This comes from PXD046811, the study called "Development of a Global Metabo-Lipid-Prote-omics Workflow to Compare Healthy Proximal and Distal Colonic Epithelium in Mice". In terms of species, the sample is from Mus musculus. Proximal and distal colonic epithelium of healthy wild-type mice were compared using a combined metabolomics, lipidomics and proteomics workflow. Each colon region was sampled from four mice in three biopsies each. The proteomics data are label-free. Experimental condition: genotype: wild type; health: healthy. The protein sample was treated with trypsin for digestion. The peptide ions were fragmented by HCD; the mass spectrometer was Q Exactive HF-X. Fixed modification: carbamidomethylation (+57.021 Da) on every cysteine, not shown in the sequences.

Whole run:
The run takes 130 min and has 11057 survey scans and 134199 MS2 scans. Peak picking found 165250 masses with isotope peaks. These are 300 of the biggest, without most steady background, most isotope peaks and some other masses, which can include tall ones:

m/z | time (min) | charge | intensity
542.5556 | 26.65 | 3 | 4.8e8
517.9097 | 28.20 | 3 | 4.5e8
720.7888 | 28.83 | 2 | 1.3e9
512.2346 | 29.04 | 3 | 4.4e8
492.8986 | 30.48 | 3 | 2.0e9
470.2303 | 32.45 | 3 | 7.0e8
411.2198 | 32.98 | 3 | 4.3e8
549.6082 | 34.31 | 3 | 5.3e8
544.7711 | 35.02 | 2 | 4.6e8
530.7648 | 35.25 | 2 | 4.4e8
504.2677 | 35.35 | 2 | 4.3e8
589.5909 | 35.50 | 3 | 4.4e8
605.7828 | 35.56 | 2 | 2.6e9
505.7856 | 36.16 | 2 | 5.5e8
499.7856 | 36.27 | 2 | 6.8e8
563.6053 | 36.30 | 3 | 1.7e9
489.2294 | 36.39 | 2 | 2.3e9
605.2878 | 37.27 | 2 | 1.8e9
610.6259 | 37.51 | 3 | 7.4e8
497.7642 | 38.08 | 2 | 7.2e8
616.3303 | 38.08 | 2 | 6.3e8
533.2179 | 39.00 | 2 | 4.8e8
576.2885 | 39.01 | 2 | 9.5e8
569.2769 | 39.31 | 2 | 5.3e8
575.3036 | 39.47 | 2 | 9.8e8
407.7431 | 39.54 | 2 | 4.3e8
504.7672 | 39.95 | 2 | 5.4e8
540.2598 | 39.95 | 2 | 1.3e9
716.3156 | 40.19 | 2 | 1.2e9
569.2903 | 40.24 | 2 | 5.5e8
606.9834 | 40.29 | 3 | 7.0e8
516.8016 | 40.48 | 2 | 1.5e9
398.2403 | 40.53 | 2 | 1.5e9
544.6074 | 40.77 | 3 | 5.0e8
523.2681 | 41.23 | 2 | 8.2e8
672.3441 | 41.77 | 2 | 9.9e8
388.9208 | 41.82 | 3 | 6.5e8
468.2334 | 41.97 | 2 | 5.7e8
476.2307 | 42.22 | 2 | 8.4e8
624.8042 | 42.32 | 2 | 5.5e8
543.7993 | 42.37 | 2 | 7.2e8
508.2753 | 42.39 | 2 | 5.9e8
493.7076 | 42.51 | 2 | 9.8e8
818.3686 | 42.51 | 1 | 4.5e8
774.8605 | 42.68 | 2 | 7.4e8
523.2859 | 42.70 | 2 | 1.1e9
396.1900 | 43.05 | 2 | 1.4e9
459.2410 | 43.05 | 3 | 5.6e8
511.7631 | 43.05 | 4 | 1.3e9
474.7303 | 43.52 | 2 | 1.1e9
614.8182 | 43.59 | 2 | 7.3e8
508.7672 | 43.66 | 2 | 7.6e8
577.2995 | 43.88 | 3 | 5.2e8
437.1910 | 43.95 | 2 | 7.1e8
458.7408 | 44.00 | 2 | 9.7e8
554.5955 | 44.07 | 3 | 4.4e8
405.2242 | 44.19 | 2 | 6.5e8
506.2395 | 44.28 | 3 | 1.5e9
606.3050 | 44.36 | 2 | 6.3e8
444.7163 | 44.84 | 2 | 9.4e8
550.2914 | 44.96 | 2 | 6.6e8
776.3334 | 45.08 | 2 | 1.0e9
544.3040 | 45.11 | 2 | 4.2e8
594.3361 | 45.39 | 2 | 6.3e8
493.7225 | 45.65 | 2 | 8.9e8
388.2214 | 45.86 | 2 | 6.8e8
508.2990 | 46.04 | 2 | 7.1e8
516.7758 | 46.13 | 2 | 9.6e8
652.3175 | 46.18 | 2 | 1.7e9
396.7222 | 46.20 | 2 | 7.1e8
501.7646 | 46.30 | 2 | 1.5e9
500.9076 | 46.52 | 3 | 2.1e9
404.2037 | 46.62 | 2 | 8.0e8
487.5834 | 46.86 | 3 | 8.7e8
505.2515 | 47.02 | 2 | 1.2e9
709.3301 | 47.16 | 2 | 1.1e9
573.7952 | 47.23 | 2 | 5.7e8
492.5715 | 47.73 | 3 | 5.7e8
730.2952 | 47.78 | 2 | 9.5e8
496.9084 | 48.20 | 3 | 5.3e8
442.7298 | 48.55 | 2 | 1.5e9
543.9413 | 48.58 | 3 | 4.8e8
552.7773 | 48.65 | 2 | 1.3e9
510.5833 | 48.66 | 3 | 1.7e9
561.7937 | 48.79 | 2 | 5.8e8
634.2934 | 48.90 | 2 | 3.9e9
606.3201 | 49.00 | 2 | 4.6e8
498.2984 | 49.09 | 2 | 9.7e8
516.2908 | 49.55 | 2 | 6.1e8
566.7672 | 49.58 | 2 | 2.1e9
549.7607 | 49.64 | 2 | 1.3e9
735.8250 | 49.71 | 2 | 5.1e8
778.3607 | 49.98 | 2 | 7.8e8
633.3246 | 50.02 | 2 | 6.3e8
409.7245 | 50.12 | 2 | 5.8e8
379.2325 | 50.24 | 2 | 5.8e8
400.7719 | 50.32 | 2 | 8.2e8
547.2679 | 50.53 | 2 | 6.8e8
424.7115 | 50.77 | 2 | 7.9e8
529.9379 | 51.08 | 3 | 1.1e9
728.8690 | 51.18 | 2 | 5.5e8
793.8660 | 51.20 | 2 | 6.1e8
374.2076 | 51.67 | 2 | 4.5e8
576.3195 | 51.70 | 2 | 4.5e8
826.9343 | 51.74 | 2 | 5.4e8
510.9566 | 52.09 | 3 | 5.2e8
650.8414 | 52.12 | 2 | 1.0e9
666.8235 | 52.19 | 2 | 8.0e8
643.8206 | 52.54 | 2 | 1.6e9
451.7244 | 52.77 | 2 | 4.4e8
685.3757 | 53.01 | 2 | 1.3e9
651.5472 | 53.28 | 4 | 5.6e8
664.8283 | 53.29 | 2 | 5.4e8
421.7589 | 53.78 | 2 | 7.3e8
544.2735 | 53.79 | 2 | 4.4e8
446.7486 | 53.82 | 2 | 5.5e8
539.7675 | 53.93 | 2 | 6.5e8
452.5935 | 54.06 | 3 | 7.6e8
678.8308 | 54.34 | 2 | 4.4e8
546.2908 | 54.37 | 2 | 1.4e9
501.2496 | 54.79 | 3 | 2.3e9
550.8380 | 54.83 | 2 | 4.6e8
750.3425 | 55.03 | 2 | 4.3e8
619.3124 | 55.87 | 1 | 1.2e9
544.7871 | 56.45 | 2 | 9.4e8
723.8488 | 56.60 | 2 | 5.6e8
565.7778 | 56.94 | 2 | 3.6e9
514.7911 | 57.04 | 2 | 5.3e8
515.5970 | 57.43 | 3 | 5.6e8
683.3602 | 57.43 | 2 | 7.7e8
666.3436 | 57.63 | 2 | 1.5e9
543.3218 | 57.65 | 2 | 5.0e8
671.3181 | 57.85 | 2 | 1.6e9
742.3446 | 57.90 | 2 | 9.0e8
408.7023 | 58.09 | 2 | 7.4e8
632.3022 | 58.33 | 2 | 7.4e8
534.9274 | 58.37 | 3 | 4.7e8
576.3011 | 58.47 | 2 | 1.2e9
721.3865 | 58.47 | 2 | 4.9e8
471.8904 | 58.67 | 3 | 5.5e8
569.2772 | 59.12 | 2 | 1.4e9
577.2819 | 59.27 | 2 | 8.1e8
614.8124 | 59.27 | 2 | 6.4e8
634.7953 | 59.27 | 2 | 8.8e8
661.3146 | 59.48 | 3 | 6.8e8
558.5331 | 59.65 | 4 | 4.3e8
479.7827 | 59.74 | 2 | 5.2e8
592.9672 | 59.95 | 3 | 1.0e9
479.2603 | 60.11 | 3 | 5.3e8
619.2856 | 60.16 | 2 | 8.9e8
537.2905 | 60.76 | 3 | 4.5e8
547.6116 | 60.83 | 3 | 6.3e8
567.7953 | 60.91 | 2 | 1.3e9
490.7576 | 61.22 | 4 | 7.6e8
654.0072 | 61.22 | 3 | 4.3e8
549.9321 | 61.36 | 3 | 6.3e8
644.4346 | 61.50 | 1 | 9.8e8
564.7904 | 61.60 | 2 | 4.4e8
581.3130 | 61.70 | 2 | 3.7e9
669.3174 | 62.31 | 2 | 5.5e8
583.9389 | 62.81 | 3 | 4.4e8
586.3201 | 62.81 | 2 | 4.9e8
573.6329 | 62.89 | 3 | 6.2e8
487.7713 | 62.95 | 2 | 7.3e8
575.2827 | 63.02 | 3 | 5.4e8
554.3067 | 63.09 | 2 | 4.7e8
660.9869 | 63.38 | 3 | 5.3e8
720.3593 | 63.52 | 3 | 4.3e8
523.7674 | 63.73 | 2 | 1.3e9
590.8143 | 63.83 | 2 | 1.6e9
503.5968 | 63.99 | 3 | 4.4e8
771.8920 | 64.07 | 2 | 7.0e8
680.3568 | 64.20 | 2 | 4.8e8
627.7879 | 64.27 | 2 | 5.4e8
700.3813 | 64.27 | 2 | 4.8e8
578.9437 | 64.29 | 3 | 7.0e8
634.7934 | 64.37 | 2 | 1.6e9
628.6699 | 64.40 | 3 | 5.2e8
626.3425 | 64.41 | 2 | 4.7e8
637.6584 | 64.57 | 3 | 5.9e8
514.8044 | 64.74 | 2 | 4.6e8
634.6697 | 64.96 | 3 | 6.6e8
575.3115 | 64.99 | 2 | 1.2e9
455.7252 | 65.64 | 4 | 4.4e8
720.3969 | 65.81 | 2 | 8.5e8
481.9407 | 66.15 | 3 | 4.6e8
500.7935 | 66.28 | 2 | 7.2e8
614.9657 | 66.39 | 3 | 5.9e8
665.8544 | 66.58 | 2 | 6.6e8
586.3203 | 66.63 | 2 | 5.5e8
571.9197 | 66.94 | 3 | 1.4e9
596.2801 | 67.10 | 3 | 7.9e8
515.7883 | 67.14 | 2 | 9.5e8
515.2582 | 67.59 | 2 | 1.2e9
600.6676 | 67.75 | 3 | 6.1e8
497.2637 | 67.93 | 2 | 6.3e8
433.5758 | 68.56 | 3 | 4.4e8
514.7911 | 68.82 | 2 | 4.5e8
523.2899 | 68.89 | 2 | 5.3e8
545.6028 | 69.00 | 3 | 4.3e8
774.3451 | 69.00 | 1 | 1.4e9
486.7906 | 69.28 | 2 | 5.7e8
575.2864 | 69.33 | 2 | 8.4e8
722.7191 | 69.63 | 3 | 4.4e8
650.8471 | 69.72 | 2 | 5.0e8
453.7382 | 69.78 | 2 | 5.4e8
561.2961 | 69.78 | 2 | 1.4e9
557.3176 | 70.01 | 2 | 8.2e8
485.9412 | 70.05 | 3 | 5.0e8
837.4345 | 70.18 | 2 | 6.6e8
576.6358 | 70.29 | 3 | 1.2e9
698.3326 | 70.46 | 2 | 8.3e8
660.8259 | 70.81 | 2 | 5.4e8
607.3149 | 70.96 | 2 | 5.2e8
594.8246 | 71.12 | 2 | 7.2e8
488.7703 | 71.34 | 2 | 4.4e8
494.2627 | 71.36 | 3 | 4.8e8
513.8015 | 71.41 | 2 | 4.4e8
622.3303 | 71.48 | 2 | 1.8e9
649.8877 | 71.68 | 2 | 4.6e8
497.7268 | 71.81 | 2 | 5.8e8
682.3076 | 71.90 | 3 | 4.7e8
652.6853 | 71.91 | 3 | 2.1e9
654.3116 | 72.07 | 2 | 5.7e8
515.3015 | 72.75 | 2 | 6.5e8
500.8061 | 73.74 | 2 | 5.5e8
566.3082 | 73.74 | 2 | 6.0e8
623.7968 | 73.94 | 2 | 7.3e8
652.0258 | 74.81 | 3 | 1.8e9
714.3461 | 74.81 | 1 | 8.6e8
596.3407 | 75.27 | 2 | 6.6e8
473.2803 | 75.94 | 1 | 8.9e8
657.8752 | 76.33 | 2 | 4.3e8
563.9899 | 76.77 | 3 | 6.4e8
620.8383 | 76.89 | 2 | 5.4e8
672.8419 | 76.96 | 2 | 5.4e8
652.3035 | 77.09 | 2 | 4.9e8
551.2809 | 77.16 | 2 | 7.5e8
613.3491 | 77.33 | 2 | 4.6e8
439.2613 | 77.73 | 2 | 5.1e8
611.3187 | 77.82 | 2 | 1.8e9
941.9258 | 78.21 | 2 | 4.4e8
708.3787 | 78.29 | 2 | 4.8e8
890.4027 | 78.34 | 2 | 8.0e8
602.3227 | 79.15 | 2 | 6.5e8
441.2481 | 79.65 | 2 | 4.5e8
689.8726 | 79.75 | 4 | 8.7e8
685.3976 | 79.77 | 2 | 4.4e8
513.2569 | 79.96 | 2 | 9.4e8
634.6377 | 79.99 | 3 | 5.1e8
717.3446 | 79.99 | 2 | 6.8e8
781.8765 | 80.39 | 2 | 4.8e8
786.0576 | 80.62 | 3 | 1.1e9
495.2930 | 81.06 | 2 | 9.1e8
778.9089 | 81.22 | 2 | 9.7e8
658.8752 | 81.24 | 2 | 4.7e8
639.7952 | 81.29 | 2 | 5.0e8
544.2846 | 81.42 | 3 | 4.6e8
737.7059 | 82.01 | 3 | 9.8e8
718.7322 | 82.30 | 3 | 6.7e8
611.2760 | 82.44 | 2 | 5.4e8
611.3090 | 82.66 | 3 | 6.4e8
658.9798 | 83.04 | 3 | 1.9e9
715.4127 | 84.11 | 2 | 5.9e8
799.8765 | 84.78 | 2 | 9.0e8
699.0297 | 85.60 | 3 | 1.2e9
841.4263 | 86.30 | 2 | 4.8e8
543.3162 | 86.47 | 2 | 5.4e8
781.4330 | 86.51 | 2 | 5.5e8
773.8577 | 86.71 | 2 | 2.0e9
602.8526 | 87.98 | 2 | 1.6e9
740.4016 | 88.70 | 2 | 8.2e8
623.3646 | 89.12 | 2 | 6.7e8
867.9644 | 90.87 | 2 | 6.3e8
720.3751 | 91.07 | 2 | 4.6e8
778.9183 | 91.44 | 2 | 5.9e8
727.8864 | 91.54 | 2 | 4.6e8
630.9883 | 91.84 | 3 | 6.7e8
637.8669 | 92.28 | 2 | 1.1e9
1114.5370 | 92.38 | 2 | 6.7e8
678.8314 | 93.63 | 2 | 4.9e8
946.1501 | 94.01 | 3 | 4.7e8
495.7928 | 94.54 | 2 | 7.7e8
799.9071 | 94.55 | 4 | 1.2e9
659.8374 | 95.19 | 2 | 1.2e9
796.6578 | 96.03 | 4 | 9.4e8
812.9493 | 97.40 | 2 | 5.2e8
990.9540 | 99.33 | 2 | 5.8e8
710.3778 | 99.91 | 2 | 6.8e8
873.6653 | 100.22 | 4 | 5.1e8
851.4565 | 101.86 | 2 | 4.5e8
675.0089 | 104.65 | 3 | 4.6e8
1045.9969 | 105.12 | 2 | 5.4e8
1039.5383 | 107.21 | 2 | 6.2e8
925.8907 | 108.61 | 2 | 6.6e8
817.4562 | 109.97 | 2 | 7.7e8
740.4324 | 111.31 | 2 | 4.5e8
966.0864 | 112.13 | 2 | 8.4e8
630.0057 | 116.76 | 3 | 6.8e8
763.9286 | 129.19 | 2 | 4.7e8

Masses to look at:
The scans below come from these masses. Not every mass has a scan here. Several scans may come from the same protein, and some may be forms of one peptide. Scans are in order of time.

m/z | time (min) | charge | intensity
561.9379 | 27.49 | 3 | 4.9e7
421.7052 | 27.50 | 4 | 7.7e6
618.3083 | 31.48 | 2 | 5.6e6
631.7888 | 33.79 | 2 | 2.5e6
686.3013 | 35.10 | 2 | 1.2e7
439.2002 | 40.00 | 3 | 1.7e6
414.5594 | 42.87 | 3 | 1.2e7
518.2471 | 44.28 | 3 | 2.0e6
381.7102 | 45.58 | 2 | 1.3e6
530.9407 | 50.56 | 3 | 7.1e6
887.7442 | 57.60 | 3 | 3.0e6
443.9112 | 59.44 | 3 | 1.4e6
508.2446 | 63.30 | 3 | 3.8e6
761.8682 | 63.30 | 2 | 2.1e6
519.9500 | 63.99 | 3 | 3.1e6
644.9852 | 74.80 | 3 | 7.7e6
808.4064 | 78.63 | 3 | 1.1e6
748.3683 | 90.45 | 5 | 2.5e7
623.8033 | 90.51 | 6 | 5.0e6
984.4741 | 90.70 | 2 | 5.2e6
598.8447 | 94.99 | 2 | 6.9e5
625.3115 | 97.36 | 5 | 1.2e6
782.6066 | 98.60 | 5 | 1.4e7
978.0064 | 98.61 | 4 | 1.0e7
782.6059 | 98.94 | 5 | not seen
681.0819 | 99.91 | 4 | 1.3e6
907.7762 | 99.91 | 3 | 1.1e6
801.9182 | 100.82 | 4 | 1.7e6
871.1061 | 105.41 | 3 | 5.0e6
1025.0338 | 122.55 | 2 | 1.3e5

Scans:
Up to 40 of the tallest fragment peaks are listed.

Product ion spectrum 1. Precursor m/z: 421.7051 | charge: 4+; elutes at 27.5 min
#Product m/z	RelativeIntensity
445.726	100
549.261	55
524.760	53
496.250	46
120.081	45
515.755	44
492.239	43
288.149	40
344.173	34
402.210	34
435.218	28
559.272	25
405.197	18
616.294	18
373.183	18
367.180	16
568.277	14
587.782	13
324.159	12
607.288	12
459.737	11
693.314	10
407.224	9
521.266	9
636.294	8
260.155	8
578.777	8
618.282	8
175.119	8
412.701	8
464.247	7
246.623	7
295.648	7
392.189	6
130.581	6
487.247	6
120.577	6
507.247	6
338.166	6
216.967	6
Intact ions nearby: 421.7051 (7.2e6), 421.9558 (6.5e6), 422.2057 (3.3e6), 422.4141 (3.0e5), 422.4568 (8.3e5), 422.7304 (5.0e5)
Peak identities: 175.119 (y1 +R), 402.210 (y7++), 445.726 (y8++ +S), 496.250 (y9++ +T), 524.760 (y10++ +G), 568.277 (y11++ +S), 288.149 (b2 +RM), 435.218 (b3 +F), 492.239 (b4 +G), 246.623 (b4++), 549.261 (b5 +G), 636.294 (b6 +S), 693.314 (b7 +G), 487.247 (y9-H2O++), 515.755 (y10-H2O++), 559.272 (y11-H2O++), 587.782 (y12-H2O++), 616.294 (y13-H2O++), 618.282 (b6-H2O), 260.155 (a2), 407.224 (a3), 464.247 (a4), 521.266 (a5), 120.081 (imm F)
What it could be:
1. RMFGGSGTSSRPSSNR, 0.99

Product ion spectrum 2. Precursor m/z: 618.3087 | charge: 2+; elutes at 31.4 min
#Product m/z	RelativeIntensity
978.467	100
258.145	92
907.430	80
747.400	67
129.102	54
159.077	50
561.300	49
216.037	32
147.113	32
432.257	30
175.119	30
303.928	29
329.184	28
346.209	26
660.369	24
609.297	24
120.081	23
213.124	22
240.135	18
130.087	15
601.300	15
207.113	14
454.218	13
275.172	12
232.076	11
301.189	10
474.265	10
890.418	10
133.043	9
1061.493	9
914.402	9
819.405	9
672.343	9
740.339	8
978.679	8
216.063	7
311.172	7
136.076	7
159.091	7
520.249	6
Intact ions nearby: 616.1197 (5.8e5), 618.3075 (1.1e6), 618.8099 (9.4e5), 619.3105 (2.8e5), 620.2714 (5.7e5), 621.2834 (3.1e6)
Peak identities: 147.113 (y1 +K), 275.172 (y2 +Q), 346.209 (y3 +A), 474.265 (y4 +Q), 561.300 (y5 +S), 660.369 (y6 +V), 747.400 (y7 +S), 907.430 (y8 +C), 454.218 (y8++), 978.467 (y9 +A), 159.077 (b2 +TG), 258.145 (b3 +V), 329.184 (b4 +A), 129.102 (y1-H2O), 130.087 (y1-NH3), 240.135 (b3-H2O), 311.172 (b4-H2O), 301.189 (a4), 609.297 (precursor-H2O++), 232.076 (internal-AC), 133.043 (imm C(cam))
What it could be:
1. TGVACSVSQAQK, 0.99

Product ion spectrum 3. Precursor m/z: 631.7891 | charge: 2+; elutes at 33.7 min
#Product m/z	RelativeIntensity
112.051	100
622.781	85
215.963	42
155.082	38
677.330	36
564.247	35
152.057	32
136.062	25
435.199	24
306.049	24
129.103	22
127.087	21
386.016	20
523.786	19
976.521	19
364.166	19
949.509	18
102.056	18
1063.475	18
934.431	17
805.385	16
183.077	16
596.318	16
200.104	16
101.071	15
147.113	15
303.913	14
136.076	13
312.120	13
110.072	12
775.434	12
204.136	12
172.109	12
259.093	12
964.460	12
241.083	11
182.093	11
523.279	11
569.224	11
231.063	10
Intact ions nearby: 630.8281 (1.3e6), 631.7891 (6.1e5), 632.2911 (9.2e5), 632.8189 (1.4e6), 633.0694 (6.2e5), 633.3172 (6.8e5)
Peak identities: 147.113 (y1 +K), 204.136 (y2 +G), 364.166 (y3 +C), 435.199 (y4 +A), 564.247 (y5 +E), 677.330 (y6 +L), 805.385 (y7 +Q), 934.431 (y8 +E), 1063.475 (y9 +E), 200.104 (b2 +QA), 129.103 (y1-H2O), 182.093 (b2-H2O), 183.077 (b2-NH3), 312.120 (b3-NH3), 569.224 (b5-NH3), 101.071 (a1), 172.109 (a2), 622.781 (precursor-H2O++), 241.083 (internal-EE-H2O), 259.093 (internal-EE), 102.056 (imm E)
What it could be:
1. QAEEQLEACGK, 0.99

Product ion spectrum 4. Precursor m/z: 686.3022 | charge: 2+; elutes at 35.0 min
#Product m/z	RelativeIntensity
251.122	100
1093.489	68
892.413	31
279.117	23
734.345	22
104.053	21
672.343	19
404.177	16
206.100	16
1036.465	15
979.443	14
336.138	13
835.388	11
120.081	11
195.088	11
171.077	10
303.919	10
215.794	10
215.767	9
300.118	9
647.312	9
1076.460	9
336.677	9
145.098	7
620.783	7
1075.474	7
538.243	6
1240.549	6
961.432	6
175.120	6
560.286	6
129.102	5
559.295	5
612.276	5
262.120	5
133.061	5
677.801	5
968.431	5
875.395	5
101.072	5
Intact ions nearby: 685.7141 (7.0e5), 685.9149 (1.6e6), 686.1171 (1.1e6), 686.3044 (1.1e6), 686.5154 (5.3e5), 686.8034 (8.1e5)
Peak identities: 133.061 (y1 +N), 404.177 (y4 +PSS), 560.286 (y5 +R), 647.312 (y6 +S), 734.345 (y7 +S), 835.388 (y8 +T), 892.413 (y9 +G), 979.443 (y10 +S), 1036.465 (y11 +G), 1093.489 (y12 +G), 1240.549 (y13 +F), 620.783 (y13++), 279.117 (b2 +MF), 336.138 (b3 +G), 968.431 (b10), 875.395 (y9-NH3), 961.432 (y10-H2O), 1075.474 (y12-H2O), 1076.460 (y12-NH3), 538.243 (y12-H2O++), 612.276 (y13-NH3++), 251.122 (a2), 262.120 (internal-FGG), 104.053 (imm M), 120.081 (imm F)
What it could be:
1. MFGGSGTSSRPSSN, 0.99

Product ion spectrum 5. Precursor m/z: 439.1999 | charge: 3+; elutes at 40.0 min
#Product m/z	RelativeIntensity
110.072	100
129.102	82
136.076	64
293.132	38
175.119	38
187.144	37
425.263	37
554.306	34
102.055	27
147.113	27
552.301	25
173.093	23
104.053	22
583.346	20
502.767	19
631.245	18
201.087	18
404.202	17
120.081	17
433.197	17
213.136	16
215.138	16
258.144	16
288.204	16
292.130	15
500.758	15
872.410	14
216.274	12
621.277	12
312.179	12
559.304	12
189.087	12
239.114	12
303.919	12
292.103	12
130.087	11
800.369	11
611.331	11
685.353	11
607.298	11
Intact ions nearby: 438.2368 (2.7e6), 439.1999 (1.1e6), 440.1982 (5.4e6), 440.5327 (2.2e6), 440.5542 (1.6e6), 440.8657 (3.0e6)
Peak identities: 175.119 (y1 +R), 288.204 (y2 +I), 425.263 (y3 +H), 213.136 (y3++), 554.306 (y4 +E), 685.353 (y5 +M), 800.369 (y6 +N[Deamidated]), 239.114 (b2 +HT), 631.245 (b5 +NYN[Deamidated]), 433.197 (precursor-H2O+++), 102.055 (imm E), 104.053 (imm M), 110.072 (imm H), 136.076 (imm Y)
What it could be:
1. HTNYN[Deamidated]MEHIR, 0.90
2. HTN[Deamidated]YNMEHIR, 0.05
The doubt is over which residue is modified.

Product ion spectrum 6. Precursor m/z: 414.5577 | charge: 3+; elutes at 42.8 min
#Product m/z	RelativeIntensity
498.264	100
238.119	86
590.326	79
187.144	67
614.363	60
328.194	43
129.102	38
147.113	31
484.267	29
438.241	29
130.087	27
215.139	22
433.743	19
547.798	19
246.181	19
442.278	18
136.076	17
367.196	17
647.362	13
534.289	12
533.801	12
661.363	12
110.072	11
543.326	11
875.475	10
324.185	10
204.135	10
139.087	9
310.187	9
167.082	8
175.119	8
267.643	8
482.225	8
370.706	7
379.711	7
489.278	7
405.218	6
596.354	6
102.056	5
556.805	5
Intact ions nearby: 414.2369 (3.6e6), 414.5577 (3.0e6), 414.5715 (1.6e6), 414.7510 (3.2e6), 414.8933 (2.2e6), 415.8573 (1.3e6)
Peak identities: 147.113 (y1 +K), 204.135 (y2 +G), 367.196 (y3 +Y), 482.225 (y4 +D), 267.643 (b4++), 647.362 (b5 +L), 324.185 (b5++), 875.475 (b7 +ID), 438.241 (b7++), 129.102 (y1-H2O), 130.087 (y1-NH3), 102.056 (imm E), 110.072 (imm H), 136.076 (imm Y)
What it could be:
1. HR[Methyl]PELIDYGK, 0.60
2. HRPE[Methyl]LIDYGK, 0.25
The doubt is over which residue is modified.

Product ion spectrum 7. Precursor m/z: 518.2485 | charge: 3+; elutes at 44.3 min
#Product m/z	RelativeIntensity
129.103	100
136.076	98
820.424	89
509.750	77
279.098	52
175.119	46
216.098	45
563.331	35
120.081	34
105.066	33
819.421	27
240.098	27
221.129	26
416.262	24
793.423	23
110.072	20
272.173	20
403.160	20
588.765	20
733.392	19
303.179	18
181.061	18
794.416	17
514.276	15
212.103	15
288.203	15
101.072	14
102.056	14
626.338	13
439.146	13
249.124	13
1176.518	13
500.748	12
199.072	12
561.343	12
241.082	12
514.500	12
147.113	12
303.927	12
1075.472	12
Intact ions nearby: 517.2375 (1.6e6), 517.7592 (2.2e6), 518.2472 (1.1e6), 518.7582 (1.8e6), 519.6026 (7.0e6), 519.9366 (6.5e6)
Peak identities: 175.119 (y1 +R), 288.203 (y2 +L), 626.338 (y5 +NSH), 1075.472 (y8 +AW[Dioxidation]C), 1176.518 (y9 +T), 588.765 (y9++), 110.072 (imm H), 120.081 (imm F)
What it could be:
1. KTFTAW[Dioxidation]CNSHLR, 0.40

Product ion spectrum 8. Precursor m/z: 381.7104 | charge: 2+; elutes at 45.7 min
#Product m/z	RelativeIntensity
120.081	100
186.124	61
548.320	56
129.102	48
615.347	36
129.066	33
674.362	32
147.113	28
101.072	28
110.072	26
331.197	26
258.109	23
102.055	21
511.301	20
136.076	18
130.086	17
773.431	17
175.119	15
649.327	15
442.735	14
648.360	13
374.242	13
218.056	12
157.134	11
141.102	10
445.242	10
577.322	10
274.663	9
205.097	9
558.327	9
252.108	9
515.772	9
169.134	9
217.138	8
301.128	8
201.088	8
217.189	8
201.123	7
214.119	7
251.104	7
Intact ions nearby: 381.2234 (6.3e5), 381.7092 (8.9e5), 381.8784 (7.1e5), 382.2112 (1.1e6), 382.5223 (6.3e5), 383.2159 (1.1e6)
Peak identities: 147.113 (y1 +K), 331.197 (y3 +PS), 445.242 (y4 +N), 558.327 (y5 +L), 615.347 (y6 +G), 205.097 (b2 +FG), 129.102 (y1-H2O), 130.086 (y1-NH3), 214.119 (y4-H2O++), 120.081 (imm F)
What it could be:
1. FGLNPSK, 0.99
Another precursor seems to contribute: IGAEVYHNLK, charge 3, m/z 381.88; its peaks: 374.242 (y3), 511.301 (y4), 674.362 (y5), 773.431 (y6)

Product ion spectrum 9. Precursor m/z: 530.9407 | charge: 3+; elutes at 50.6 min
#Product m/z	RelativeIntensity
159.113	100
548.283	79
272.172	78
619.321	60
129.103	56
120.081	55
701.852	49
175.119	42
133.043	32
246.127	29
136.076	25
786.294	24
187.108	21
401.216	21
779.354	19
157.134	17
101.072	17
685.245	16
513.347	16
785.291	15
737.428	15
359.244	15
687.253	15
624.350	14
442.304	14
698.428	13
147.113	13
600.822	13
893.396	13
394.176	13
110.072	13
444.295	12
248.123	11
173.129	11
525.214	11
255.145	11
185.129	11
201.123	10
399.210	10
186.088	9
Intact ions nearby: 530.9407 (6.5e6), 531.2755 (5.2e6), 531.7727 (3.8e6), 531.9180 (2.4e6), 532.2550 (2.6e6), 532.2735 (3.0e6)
Peak identities: 175.119 (y1 +R), 272.172 (y2 +P), 401.216 (y3 +E), 548.283 (y4 +F), 619.321 (y5 +A), 779.354 (y6 +C), 893.396 (y7 +N), 442.304 (b4), 698.428 (b7 +AGQ), 255.145 (y2-NH3), 173.129 (internal-TV-CO), 186.088 (internal-GQ), 201.123 (internal-TV), 101.072 (imm Q), 120.081 (imm F), 133.043 (imm C(cam))
What it could be:
1. KITVAGQNCAFEPR, 0.99

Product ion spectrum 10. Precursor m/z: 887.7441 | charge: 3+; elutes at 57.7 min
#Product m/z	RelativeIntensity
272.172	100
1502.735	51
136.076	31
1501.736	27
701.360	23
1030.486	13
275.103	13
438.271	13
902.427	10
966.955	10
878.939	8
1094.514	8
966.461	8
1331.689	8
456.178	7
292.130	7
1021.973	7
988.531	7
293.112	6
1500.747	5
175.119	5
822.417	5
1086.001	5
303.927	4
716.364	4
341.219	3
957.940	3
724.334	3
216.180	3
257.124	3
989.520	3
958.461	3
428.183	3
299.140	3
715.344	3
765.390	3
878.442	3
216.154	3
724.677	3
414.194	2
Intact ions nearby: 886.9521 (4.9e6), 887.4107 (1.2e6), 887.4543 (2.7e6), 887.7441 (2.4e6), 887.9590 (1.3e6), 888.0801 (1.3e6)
Peak identities: 175.119 (y1 +R), 989.520 (y9)
What it could be:
1. ADSVDPEMQVPENTASKGEGDAKER via the M+1 peak, 0.20
2. RCHEFVTFECPGAGKGPQTDDPR, 0.10

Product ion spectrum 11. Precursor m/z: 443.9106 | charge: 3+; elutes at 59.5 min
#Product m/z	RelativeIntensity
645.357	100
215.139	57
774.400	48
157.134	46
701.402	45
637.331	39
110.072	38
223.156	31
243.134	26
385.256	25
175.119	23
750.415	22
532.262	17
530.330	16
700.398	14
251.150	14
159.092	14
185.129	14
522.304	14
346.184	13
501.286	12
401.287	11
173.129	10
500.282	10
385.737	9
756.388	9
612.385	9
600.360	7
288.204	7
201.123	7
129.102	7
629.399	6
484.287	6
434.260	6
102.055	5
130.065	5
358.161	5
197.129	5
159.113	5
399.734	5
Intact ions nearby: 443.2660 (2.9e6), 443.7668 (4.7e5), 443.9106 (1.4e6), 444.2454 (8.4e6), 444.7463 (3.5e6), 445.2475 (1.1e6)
Peak identities: 175.119 (y1 +R), 346.184 (y3 +GN), 532.262 (y4 +W), 484.287 (b4), 612.385 (b5 +K), 399.734 (b6++ +W), 159.092 (imm W)
What it could be:
1. LRVDKWWGNR, 0.90

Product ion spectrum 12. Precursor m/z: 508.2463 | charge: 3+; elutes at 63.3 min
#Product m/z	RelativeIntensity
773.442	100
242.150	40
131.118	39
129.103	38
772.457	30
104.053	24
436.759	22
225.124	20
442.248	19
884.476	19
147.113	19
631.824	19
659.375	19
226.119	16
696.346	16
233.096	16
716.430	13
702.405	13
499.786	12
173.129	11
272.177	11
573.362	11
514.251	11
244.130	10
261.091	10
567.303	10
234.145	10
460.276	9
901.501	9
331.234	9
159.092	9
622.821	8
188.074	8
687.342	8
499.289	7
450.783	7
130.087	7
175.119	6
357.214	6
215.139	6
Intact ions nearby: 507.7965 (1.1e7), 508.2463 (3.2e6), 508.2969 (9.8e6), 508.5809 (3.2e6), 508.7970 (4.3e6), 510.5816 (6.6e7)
Peak identities: 147.113 (y1 +K), 234.145 (y2 +S), 567.303 (y10++), 631.824 (y11++ +E), 696.346 (y12++ +E), 261.091 (b2 +ME), 129.103 (y1-H2O), 130.087 (y1-NH3), 622.821 (y11-H2O++), 687.342 (y12-H2O++), 233.096 (a2), 104.053 (imm M)
What it could be:
1. MEELEAGRELMSK, 0.90

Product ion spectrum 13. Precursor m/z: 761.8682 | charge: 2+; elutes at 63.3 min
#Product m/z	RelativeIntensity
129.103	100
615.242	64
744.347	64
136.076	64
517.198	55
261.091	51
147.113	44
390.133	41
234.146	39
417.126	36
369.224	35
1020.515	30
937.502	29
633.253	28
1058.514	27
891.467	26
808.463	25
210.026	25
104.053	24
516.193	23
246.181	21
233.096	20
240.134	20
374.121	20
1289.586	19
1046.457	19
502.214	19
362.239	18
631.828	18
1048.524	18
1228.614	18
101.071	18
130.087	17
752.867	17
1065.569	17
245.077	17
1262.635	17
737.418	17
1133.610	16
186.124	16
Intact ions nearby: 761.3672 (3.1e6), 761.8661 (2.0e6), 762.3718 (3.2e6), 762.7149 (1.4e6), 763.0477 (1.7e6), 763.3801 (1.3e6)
Same neutral mass as scan 12, in a different charge state and at about the same time. Recurring here: scan 12's b2, y1, y2 and y11++.
Peak identities: 147.113 (y1 +K), 234.146 (y2 +S), 891.467 (y8), 1020.515 (y9 +E), 1133.610 (y10 +L), 1262.635 (y11 +E), 631.828 (y11++), 261.091 (b2 +ME), 390.133 (b3 +E), 1289.586 (b11), 129.103 (y1-H2O), 130.087 (y1-NH3), 233.096 (a2), 752.867 (precursor-H2O++), 104.053 (imm M)
What it could be:
1. MEELEAGRELMSK, 0.99

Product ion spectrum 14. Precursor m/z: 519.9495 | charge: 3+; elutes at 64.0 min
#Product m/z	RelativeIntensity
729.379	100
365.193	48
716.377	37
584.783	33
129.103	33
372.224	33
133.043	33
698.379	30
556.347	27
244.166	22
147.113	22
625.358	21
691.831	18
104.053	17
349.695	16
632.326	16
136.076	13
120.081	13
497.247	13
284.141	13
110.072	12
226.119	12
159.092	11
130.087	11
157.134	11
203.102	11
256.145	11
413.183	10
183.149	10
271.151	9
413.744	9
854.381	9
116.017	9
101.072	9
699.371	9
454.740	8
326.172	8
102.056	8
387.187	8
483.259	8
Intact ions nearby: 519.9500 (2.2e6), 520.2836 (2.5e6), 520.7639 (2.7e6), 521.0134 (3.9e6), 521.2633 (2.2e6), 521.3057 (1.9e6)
Peak identities: 147.113 (y1 +K), 632.326 (y5), 729.379 (y6 +P), 365.193 (y6++), 556.347 (b5), 716.377 (b6 +C), 129.103 (y1-H2O), 130.087 (y1-NH3), 387.187 (y3-NH3), 326.172 (internal-PLD), 101.072 (imm Q), 102.056 (imm E), 133.043 (imm C(cam))
What it could be:
1. KVQSLCIPLDQEK, 0.90

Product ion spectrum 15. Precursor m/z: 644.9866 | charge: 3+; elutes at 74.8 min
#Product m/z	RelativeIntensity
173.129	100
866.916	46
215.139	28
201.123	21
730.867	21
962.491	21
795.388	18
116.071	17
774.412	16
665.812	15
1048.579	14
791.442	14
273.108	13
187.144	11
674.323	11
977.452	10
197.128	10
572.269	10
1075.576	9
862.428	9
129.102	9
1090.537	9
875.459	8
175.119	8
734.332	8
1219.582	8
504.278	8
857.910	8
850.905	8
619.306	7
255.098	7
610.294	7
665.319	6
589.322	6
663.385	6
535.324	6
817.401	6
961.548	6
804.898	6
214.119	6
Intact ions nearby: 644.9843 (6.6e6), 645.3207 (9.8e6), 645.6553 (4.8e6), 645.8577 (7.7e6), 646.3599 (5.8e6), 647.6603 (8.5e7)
Peak identities: nothing assigned
What it could be: no confident match

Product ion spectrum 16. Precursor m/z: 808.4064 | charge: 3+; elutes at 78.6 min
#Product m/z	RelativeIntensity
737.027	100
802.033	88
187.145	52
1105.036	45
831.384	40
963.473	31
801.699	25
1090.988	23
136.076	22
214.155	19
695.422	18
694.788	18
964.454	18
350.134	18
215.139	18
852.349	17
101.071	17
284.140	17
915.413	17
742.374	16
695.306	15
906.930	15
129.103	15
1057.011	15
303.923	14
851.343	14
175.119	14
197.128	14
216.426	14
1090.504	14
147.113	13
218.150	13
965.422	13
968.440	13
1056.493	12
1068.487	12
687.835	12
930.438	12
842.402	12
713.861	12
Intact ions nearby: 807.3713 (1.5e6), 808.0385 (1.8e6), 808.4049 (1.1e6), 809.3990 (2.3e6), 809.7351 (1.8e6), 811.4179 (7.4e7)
Peak identities: 147.113 (y1 +K), 742.374 (y6), 842.402 (y14++), 906.930 (y15++ +E), 963.473 (y16++ +L), 1105.036 (y18++ +PW), 737.027 (y18+++), 215.139 (b2 +TI), 129.103 (y1-H2O), 197.128 (b2-H2O), 187.145 (a2), 101.071 (imm Q)
What it could be:
1. TIPWLENRVPENTMHAMQQK, 0.90

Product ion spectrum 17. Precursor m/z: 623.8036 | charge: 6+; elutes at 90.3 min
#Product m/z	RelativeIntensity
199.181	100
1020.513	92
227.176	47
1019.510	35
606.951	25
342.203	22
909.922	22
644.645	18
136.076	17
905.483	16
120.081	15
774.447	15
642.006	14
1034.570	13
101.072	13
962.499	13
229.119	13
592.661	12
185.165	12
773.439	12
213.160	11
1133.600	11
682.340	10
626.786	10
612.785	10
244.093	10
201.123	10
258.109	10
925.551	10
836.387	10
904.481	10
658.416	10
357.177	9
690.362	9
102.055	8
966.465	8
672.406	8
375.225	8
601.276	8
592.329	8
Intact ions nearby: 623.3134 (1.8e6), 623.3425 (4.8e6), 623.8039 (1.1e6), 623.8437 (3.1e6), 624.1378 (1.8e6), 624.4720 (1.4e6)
Peak identities: 836.387 (y13++), 909.922 (y14++ +F), 606.951 (y14+++), 966.465 (y15++ +I), 644.645 (y15+++), 682.340 (y16+++ +L), 229.119 (b2 +ID), 357.177 (b3 +Q), 626.786 (b10++), 201.123 (a2), 101.072 (imm Q), 102.055 (imm E), 120.081 (imm F), 136.076 (imm Y)
What it could be:
1. IDQLECDHQLIQEALIFDNKHTNYNMEHIR, 0.60
Another precursor seems to contribute: LLDMDGIIVEK, charge 2, m/z 623.34; its peaks: 227.176 (b2), 342.203 (b3), 375.225 (y3), 658.416 (y6), 773.439 (y7), 904.481 (y8), 1019.510 (y9)

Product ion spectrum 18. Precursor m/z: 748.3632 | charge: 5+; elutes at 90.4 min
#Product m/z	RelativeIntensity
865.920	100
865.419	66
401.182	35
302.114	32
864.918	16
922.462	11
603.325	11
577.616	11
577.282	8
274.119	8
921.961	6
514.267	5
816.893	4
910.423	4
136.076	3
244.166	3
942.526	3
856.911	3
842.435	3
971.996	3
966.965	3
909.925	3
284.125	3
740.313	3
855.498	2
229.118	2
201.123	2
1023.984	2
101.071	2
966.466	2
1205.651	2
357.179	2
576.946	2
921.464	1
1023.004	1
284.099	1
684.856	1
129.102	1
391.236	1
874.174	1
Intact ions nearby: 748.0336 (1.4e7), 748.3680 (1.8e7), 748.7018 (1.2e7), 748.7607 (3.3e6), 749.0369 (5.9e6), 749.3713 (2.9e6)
Peak identities: 909.925 (y14++), 966.466 (y15++ +I), 1023.004 (y16++ +L), 229.118 (b2 +ID), 357.179 (b3 +Q), 201.123 (a2), 101.071 (imm Q), 136.076 (imm Y), 910.423 (y14++ M+1), 966.965 (y15++ M+1)
What it could be:
1. IDQLECDHQLIQEALIFDNKHTNYNMEHIR, 0.60

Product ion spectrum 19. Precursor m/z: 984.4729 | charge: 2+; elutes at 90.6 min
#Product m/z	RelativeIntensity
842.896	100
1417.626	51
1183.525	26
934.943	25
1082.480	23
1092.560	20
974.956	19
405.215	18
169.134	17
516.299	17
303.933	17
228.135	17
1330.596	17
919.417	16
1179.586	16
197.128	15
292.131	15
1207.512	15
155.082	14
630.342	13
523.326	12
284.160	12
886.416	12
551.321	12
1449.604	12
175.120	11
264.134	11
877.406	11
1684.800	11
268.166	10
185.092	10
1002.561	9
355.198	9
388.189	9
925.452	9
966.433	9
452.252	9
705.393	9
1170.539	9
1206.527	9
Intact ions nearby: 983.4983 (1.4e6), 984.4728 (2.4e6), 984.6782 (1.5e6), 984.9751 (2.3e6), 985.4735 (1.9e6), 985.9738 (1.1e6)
Peak identities: 175.120 (y1 +R), 516.299 (y4 +PMI), 630.342 (y5 +N), 919.417 (y7 +CE), 1082.480 (y8 +Y), 1183.525 (y9 +T), 1330.596 (y10 +F), 1417.626 (y11 +S), 1684.800 (y14 +PGI), 842.896 (y14++), 886.416 (y15++ +S), 934.943 (y16++ +P), 197.128 (b2 +VP), 284.160 (b3 +S), 551.321 (b6 +PGI), 877.406 (y15-H2O++), 169.134 (a2), 523.326 (a6), 155.082 (internal-PG), 185.092 (internal-PS), 268.166 (internal-PGI), 355.198 (internal-SPGI), 405.215 (internal-GISF), 452.252 (internal-PSPGI)
What it could be:
1. VPSPGISFTYCENPMIR, 0.99

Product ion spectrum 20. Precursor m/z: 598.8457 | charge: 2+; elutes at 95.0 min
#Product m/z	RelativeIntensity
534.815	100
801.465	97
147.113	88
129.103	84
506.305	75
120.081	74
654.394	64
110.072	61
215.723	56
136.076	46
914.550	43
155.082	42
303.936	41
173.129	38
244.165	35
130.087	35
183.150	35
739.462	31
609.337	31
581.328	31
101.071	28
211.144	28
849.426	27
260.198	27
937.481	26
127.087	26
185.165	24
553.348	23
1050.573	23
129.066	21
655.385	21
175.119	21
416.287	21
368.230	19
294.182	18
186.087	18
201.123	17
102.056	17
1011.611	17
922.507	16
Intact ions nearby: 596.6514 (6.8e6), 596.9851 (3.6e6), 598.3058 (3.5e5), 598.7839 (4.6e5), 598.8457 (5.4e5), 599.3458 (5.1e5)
Peak identities: 147.113 (y1 +K), 260.198 (y2 +I), 416.287 (y4 +GV), 553.348 (y5 +H), 654.394 (y6 +T), 801.465 (y7 +F), 914.550 (y8 +L), 1011.611 (y9 +P), 506.305 (y9++), 534.815 (y10++ +G), 129.066 (b2 +GA), 186.087 (b3 +G), 937.481 (b10), 1050.573 (b11 +I), 129.103 (y1-H2O), 130.087 (y1-NH3), 101.071 (a2), 127.087 (internal-GP-CO), 155.082 (internal-GP), 183.150 (internal-PL-CO), 211.144 (internal-PL), 110.072 (imm H), 120.081 (imm F)
What it could be:
1. GAGPLFTHGVIK, 0.99

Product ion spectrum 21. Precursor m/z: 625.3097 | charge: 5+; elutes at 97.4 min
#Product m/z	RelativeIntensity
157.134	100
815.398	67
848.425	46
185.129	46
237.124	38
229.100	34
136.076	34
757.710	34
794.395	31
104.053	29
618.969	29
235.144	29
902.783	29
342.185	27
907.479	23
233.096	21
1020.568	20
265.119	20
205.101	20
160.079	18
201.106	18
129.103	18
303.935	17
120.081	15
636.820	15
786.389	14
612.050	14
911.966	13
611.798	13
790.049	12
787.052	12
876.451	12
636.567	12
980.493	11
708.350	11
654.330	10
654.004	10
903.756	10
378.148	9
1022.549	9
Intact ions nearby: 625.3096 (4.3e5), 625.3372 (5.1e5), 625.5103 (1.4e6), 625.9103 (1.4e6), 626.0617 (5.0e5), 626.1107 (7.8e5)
Peak identities: 876.451 (y16++), 911.966 (y17++ +A), 980.493 (y18++ +H), 654.004 (y18+++), 708.350 (y19+++ +Y), 786.389 (y21+++ +SF), 815.398 (y22+++ +S), 848.425 (y23+++ +V), 902.783 (y24+++ +Y), 185.129 (b2 +AI), 129.103 (y1-H2O), 794.395 (y15-NH3++), 157.134 (a2), 205.101 (internal-MT-CO), 233.096 (internal-MT), 237.124 (internal-TY-CO), 265.119 (internal-TY), 104.053 (imm M), 120.081 (imm F), 136.076 (imm Y)
What it could be:
1. AIMTYVSSFYHAFSGAQKAETAANRICK, 0.90

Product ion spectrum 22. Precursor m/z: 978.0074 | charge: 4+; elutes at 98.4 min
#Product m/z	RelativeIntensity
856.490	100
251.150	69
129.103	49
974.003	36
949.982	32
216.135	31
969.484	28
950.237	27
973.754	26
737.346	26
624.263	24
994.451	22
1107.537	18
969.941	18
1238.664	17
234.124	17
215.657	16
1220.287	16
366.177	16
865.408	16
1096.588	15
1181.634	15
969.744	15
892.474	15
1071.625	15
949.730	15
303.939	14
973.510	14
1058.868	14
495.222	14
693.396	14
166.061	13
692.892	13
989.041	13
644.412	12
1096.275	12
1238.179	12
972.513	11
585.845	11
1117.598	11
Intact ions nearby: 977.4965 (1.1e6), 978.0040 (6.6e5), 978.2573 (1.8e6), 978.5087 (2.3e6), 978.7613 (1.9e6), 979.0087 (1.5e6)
Peak identities: 644.412 (y6), 856.490 (y8 +PD), 1071.625 (y10 +SK), 585.845 (y11++ +V), 692.892 (y13++ +VD), 989.041 (y18++), 1117.598 (y20++ +EQ), 1181.634 (y21++ +Q), 1238.179 (y22++ +I), 972.513 (y26+++), 1220.287 (y32+++), 949.730 (y33++++ +H), 251.150 (b2 +LH), 366.177 (b3 +D), 495.222 (b4 +E), 624.263 (b5 +E), 737.346 (b6 +I), 865.408 (b7 +Q), 994.451 (b8 +E), 1107.537 (b9 +L), 973.510 (precursor-H2O++++), 973.754 (precursor-NH3++++), 216.135 (internal-SK), 693.396 (y13++ M+1), 949.982 (y33++++ M+1), 950.237 (y33++++ M+2), 974.003 (precursor-NH3++++ M+1)
What it could be:
1. LHDEEIQELQAQIQEQHVQIDVDVSKPDLTAALR, 0.99

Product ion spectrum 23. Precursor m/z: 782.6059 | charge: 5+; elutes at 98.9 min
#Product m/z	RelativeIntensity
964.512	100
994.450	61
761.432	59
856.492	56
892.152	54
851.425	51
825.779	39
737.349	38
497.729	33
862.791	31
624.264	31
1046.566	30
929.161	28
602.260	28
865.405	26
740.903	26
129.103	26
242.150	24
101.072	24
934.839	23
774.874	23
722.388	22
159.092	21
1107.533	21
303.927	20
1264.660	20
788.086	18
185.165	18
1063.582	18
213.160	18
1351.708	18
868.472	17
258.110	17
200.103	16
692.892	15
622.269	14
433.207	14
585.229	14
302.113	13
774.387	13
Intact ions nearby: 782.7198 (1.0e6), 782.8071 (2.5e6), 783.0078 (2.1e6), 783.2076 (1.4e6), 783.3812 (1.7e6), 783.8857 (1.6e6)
The same neutral mass as scan 22, in a different charge state. Recurring here: scan 22's b5, b6, b7, b8, b9, y8 and y13++.
Peak identities: 856.492 (y8), 692.892 (y13++), 788.086 (y21+++), 825.779 (y22+++ +I), 868.472 (y23+++ +Q), 892.152 (y24+++ +A), 934.839 (y25+++ +Q), 624.264 (b5), 737.349 (b6 +I), 865.405 (b7 +Q), 433.207 (b7++), 994.450 (b8 +E), 497.729 (b8++), 1107.533 (b9 +L), 774.387 (b13++), 200.103 (internal-QA), 242.150 (internal-IQ), 258.110 (internal-QE), 101.072 (imm Q)
What it could be:
1. LHDEEIQELQAQIQEQHVQIDVDVSKPDLTAALR, 0.90
Another precursor seems to contribute: WDSNVIETFDIAR, charge 2, m/z 783.39; its peaks: 302.113 (b2), 602.260 (b5), 722.388 (y6), 851.425 (y7), 964.512 (y8), 1063.582 (y9), 1264.660 (y11)

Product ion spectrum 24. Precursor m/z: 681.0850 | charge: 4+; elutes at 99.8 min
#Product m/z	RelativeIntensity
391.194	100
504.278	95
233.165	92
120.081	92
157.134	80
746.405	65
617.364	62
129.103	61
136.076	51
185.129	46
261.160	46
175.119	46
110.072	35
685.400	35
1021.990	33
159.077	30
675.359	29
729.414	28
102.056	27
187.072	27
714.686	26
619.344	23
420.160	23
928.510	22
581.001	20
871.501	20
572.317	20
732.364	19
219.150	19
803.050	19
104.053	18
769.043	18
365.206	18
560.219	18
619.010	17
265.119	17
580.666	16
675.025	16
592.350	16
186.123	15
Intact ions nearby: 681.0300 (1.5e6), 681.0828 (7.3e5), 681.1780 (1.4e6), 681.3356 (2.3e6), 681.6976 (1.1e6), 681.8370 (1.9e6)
Against scan 21, the neutral mass is about 401.20 Da lighter. The peaks in common include scan 21's b2. Moved by the same mass, divided by the ion's charge: scan 21's y23+++ to 714.686 (y20+++ here), y24+++ to 769.043 (y21+++ here).
Peak identities: 175.119 (y1 +R), 732.364 (y7), 1021.990 (y19++), 714.686 (y20+++ +V), 769.043 (y21+++ +Y), 185.129 (b2 +AI), 157.134 (a2), 102.056 (imm E), 104.053 (imm M), 110.072 (imm H), 120.081 (imm F), 136.076 (imm Y)
What it could be:
1. AIMTYVSSFYHAFSGAQKAETAANR, 0.90

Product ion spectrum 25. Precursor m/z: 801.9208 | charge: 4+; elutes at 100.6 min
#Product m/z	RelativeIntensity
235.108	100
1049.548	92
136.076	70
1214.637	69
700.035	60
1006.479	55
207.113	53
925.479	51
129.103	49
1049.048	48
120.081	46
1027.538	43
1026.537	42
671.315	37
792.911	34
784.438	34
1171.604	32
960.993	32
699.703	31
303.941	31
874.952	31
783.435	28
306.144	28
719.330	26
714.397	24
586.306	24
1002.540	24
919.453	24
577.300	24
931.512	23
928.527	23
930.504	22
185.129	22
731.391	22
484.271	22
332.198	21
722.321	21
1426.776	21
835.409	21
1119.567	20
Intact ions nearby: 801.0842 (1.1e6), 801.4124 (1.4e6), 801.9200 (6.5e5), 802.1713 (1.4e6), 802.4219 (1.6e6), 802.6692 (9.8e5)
Peak identities: 1214.637 (y12), 874.952 (y16++), 925.479 (y17++ +T), 960.993 (y18++ +A), 1171.604 (b11), 586.306 (b11++), 129.103 (y1-H2O), 792.911 (y15-NH3++), 577.300 (b11-H2O++), 120.081 (imm F), 136.076 (imm Y)
What it could be:
1. IGTPPKEGVYELATFQMKPGGPALWGNAFK, 0.60

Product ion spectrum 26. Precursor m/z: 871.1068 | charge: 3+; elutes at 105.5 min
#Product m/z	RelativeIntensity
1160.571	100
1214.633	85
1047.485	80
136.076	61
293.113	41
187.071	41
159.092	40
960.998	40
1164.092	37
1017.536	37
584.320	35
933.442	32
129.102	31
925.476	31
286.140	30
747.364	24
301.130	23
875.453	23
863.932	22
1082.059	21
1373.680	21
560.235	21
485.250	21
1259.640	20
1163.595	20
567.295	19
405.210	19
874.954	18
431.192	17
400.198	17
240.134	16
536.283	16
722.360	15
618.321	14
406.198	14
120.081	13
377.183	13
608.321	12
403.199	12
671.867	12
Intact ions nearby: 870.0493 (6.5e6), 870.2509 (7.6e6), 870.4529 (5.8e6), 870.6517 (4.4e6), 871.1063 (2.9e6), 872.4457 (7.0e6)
Peak identities: 240.134 (y4++), 536.283 (y5 +G), 722.360 (y6 +W), 1214.633 (y12), 671.867 (y13++ +K), 874.954 (y16++ +FQM), 925.476 (y17++ +T), 960.998 (y18++ +A), 1017.536 (y19++ +L), 1082.059 (y20++ +E), 1163.595 (y21++ +Y), 187.071 (b2 +EG), 286.140 (b3 +V), 129.102 (y1-H2O), 431.192 (b4-H2O), 560.235 (b5-H2O), 293.113 (internal-YE), 377.183 (internal-TFQ), 406.198 (internal-YEL), 120.081 (imm F), 136.076 (imm Y), 159.092 (imm W), 875.453 (y16++ M+1), 1164.092 (y21++ M+1)
What it could be:
1. EGVYELATFQMKPGGPALWGNAFK, 0.99

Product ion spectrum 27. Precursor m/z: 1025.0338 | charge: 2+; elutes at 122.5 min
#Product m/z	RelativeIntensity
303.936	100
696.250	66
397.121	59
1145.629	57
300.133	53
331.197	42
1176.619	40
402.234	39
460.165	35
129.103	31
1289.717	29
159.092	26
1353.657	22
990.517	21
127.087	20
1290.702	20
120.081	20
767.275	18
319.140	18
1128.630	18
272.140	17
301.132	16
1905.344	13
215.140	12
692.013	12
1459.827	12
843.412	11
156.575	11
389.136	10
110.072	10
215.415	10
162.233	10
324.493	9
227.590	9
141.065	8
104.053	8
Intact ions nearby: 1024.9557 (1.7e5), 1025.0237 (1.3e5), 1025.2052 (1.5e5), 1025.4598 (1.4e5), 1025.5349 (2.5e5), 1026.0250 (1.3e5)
Peak identities: nothing assigned
What it could be: no peptide assigned

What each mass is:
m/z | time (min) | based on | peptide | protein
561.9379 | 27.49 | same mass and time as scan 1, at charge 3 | RMFGGSGTSSRPSSNR | Vim
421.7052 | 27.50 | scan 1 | RMFGGSGTSSRPSSNR | Vim
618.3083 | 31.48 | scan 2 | TGVACSVSQAQK | Rpl9
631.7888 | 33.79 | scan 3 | QAEEQLEACGK | a variant or close relative of Plvap
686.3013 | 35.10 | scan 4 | MFGGSGTSSRPSSN | Vim
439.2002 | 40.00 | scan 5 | HTNYN[Deamidated]MEHIR (site uncertain) | Actn1
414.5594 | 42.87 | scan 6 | HR[Methyl]PELIDYGK (site uncertain) | Actn1
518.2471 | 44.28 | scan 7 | KTFTAW[Dioxidation]CNSHLR (only a guess) | Actn1 (or a close relative), if the peptide is right
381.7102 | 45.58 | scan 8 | FGLNPSK | Mcm5
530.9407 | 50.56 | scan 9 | KITVAGQNCAFEPR | Plxnb2
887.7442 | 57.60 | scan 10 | ADSVDPEMQVPENTASKGEGDAKER via the M+1 peak (only a guess) | Ncor1, if the peptide is right
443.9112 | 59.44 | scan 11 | LRVDKWWGNR | Rpl9
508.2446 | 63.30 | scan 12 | MEELEAGRELMSK | Galk1
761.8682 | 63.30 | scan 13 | MEELEAGRELMSK | Galk1
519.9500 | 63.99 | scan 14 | KVQSLCIPLDQEK | Plvap
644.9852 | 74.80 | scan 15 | unknown | -
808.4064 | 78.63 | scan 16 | TIPWLENRVPENTMHAMQQK | Actn1
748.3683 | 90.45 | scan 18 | IDQLECDHQLIQEALIFDNKHTNYNMEHIR (uncertain) | Actn1, if the peptide is right
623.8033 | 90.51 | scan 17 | IDQLECDHQLIQEALIFDNKHTNYNMEHIR (uncertain) | Actn1, if the peptide is right
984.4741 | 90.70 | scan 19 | VPSPGISFTYCENPMIR | Plxnb2
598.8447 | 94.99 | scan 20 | GAGPLFTHGVIK | Me2
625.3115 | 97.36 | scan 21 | AIMTYVSSFYHAFSGAQKAETAANRICK | Actn1 (or a close relative)
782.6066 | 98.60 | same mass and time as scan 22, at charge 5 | LHDEEIQELQAQIQEQHVQIDVDVSKPDLTAALR | Vim
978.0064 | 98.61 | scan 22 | LHDEEIQELQAQIQEQHVQIDVDVSKPDLTAALR | Vim
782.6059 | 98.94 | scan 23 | LHDEEIQELQAQIQEQHVQIDVDVSKPDLTAALR | Vim
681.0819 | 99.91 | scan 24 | AIMTYVSSFYHAFSGAQKAETAANR | Actn1 (or a close relative)
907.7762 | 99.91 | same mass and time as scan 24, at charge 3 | AIMTYVSSFYHAFSGAQKAETAANR | Actn1 (or a close relative)
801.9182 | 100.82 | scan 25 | IGTPPKEGVYELATFQMKPGGPALWGNAFK (uncertain) | Nipsnap3b, if the peptide is right
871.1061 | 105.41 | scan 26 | EGVYELATFQMKPGGPALWGNAFK | Nipsnap3b
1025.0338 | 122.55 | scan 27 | unknown | -

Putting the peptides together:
- Scans 1, 4, 22 and 23: 3 peptides of Vimentin (Vim, P20152). These scans cover residues 13-28 and 237-270 of its 466 residues.
- Scans 2 and 11: 2 peptides of Large ribosomal subunit protein uL6 (Rpl9, P51410). These scans cover residues 55-64 and 130-141 of its 192 residues.
- Scans 3 and 14: 2 peptides of Plasmalemma vesicle-associated protein (Plvap, Q91VC4) or of its close relatives.
- Scans 5, 6, 16, 21 and 24: 5 peptides of Alpha-actinin-1 (Actn1, Q7TPR4). These scans cover residues 186-195, 237-264, 293-312 and 705-714 of its 892 residues. 2 of the peptides could also come from a close relative. Scans 7, 17 and 18 may belong here too.
- Scans 9 and 19: 2 peptides of Plexin-B2 (Plxnb2, B2RXS4). These scans cover residues 840-853 and 973-989 of its 1842 residues.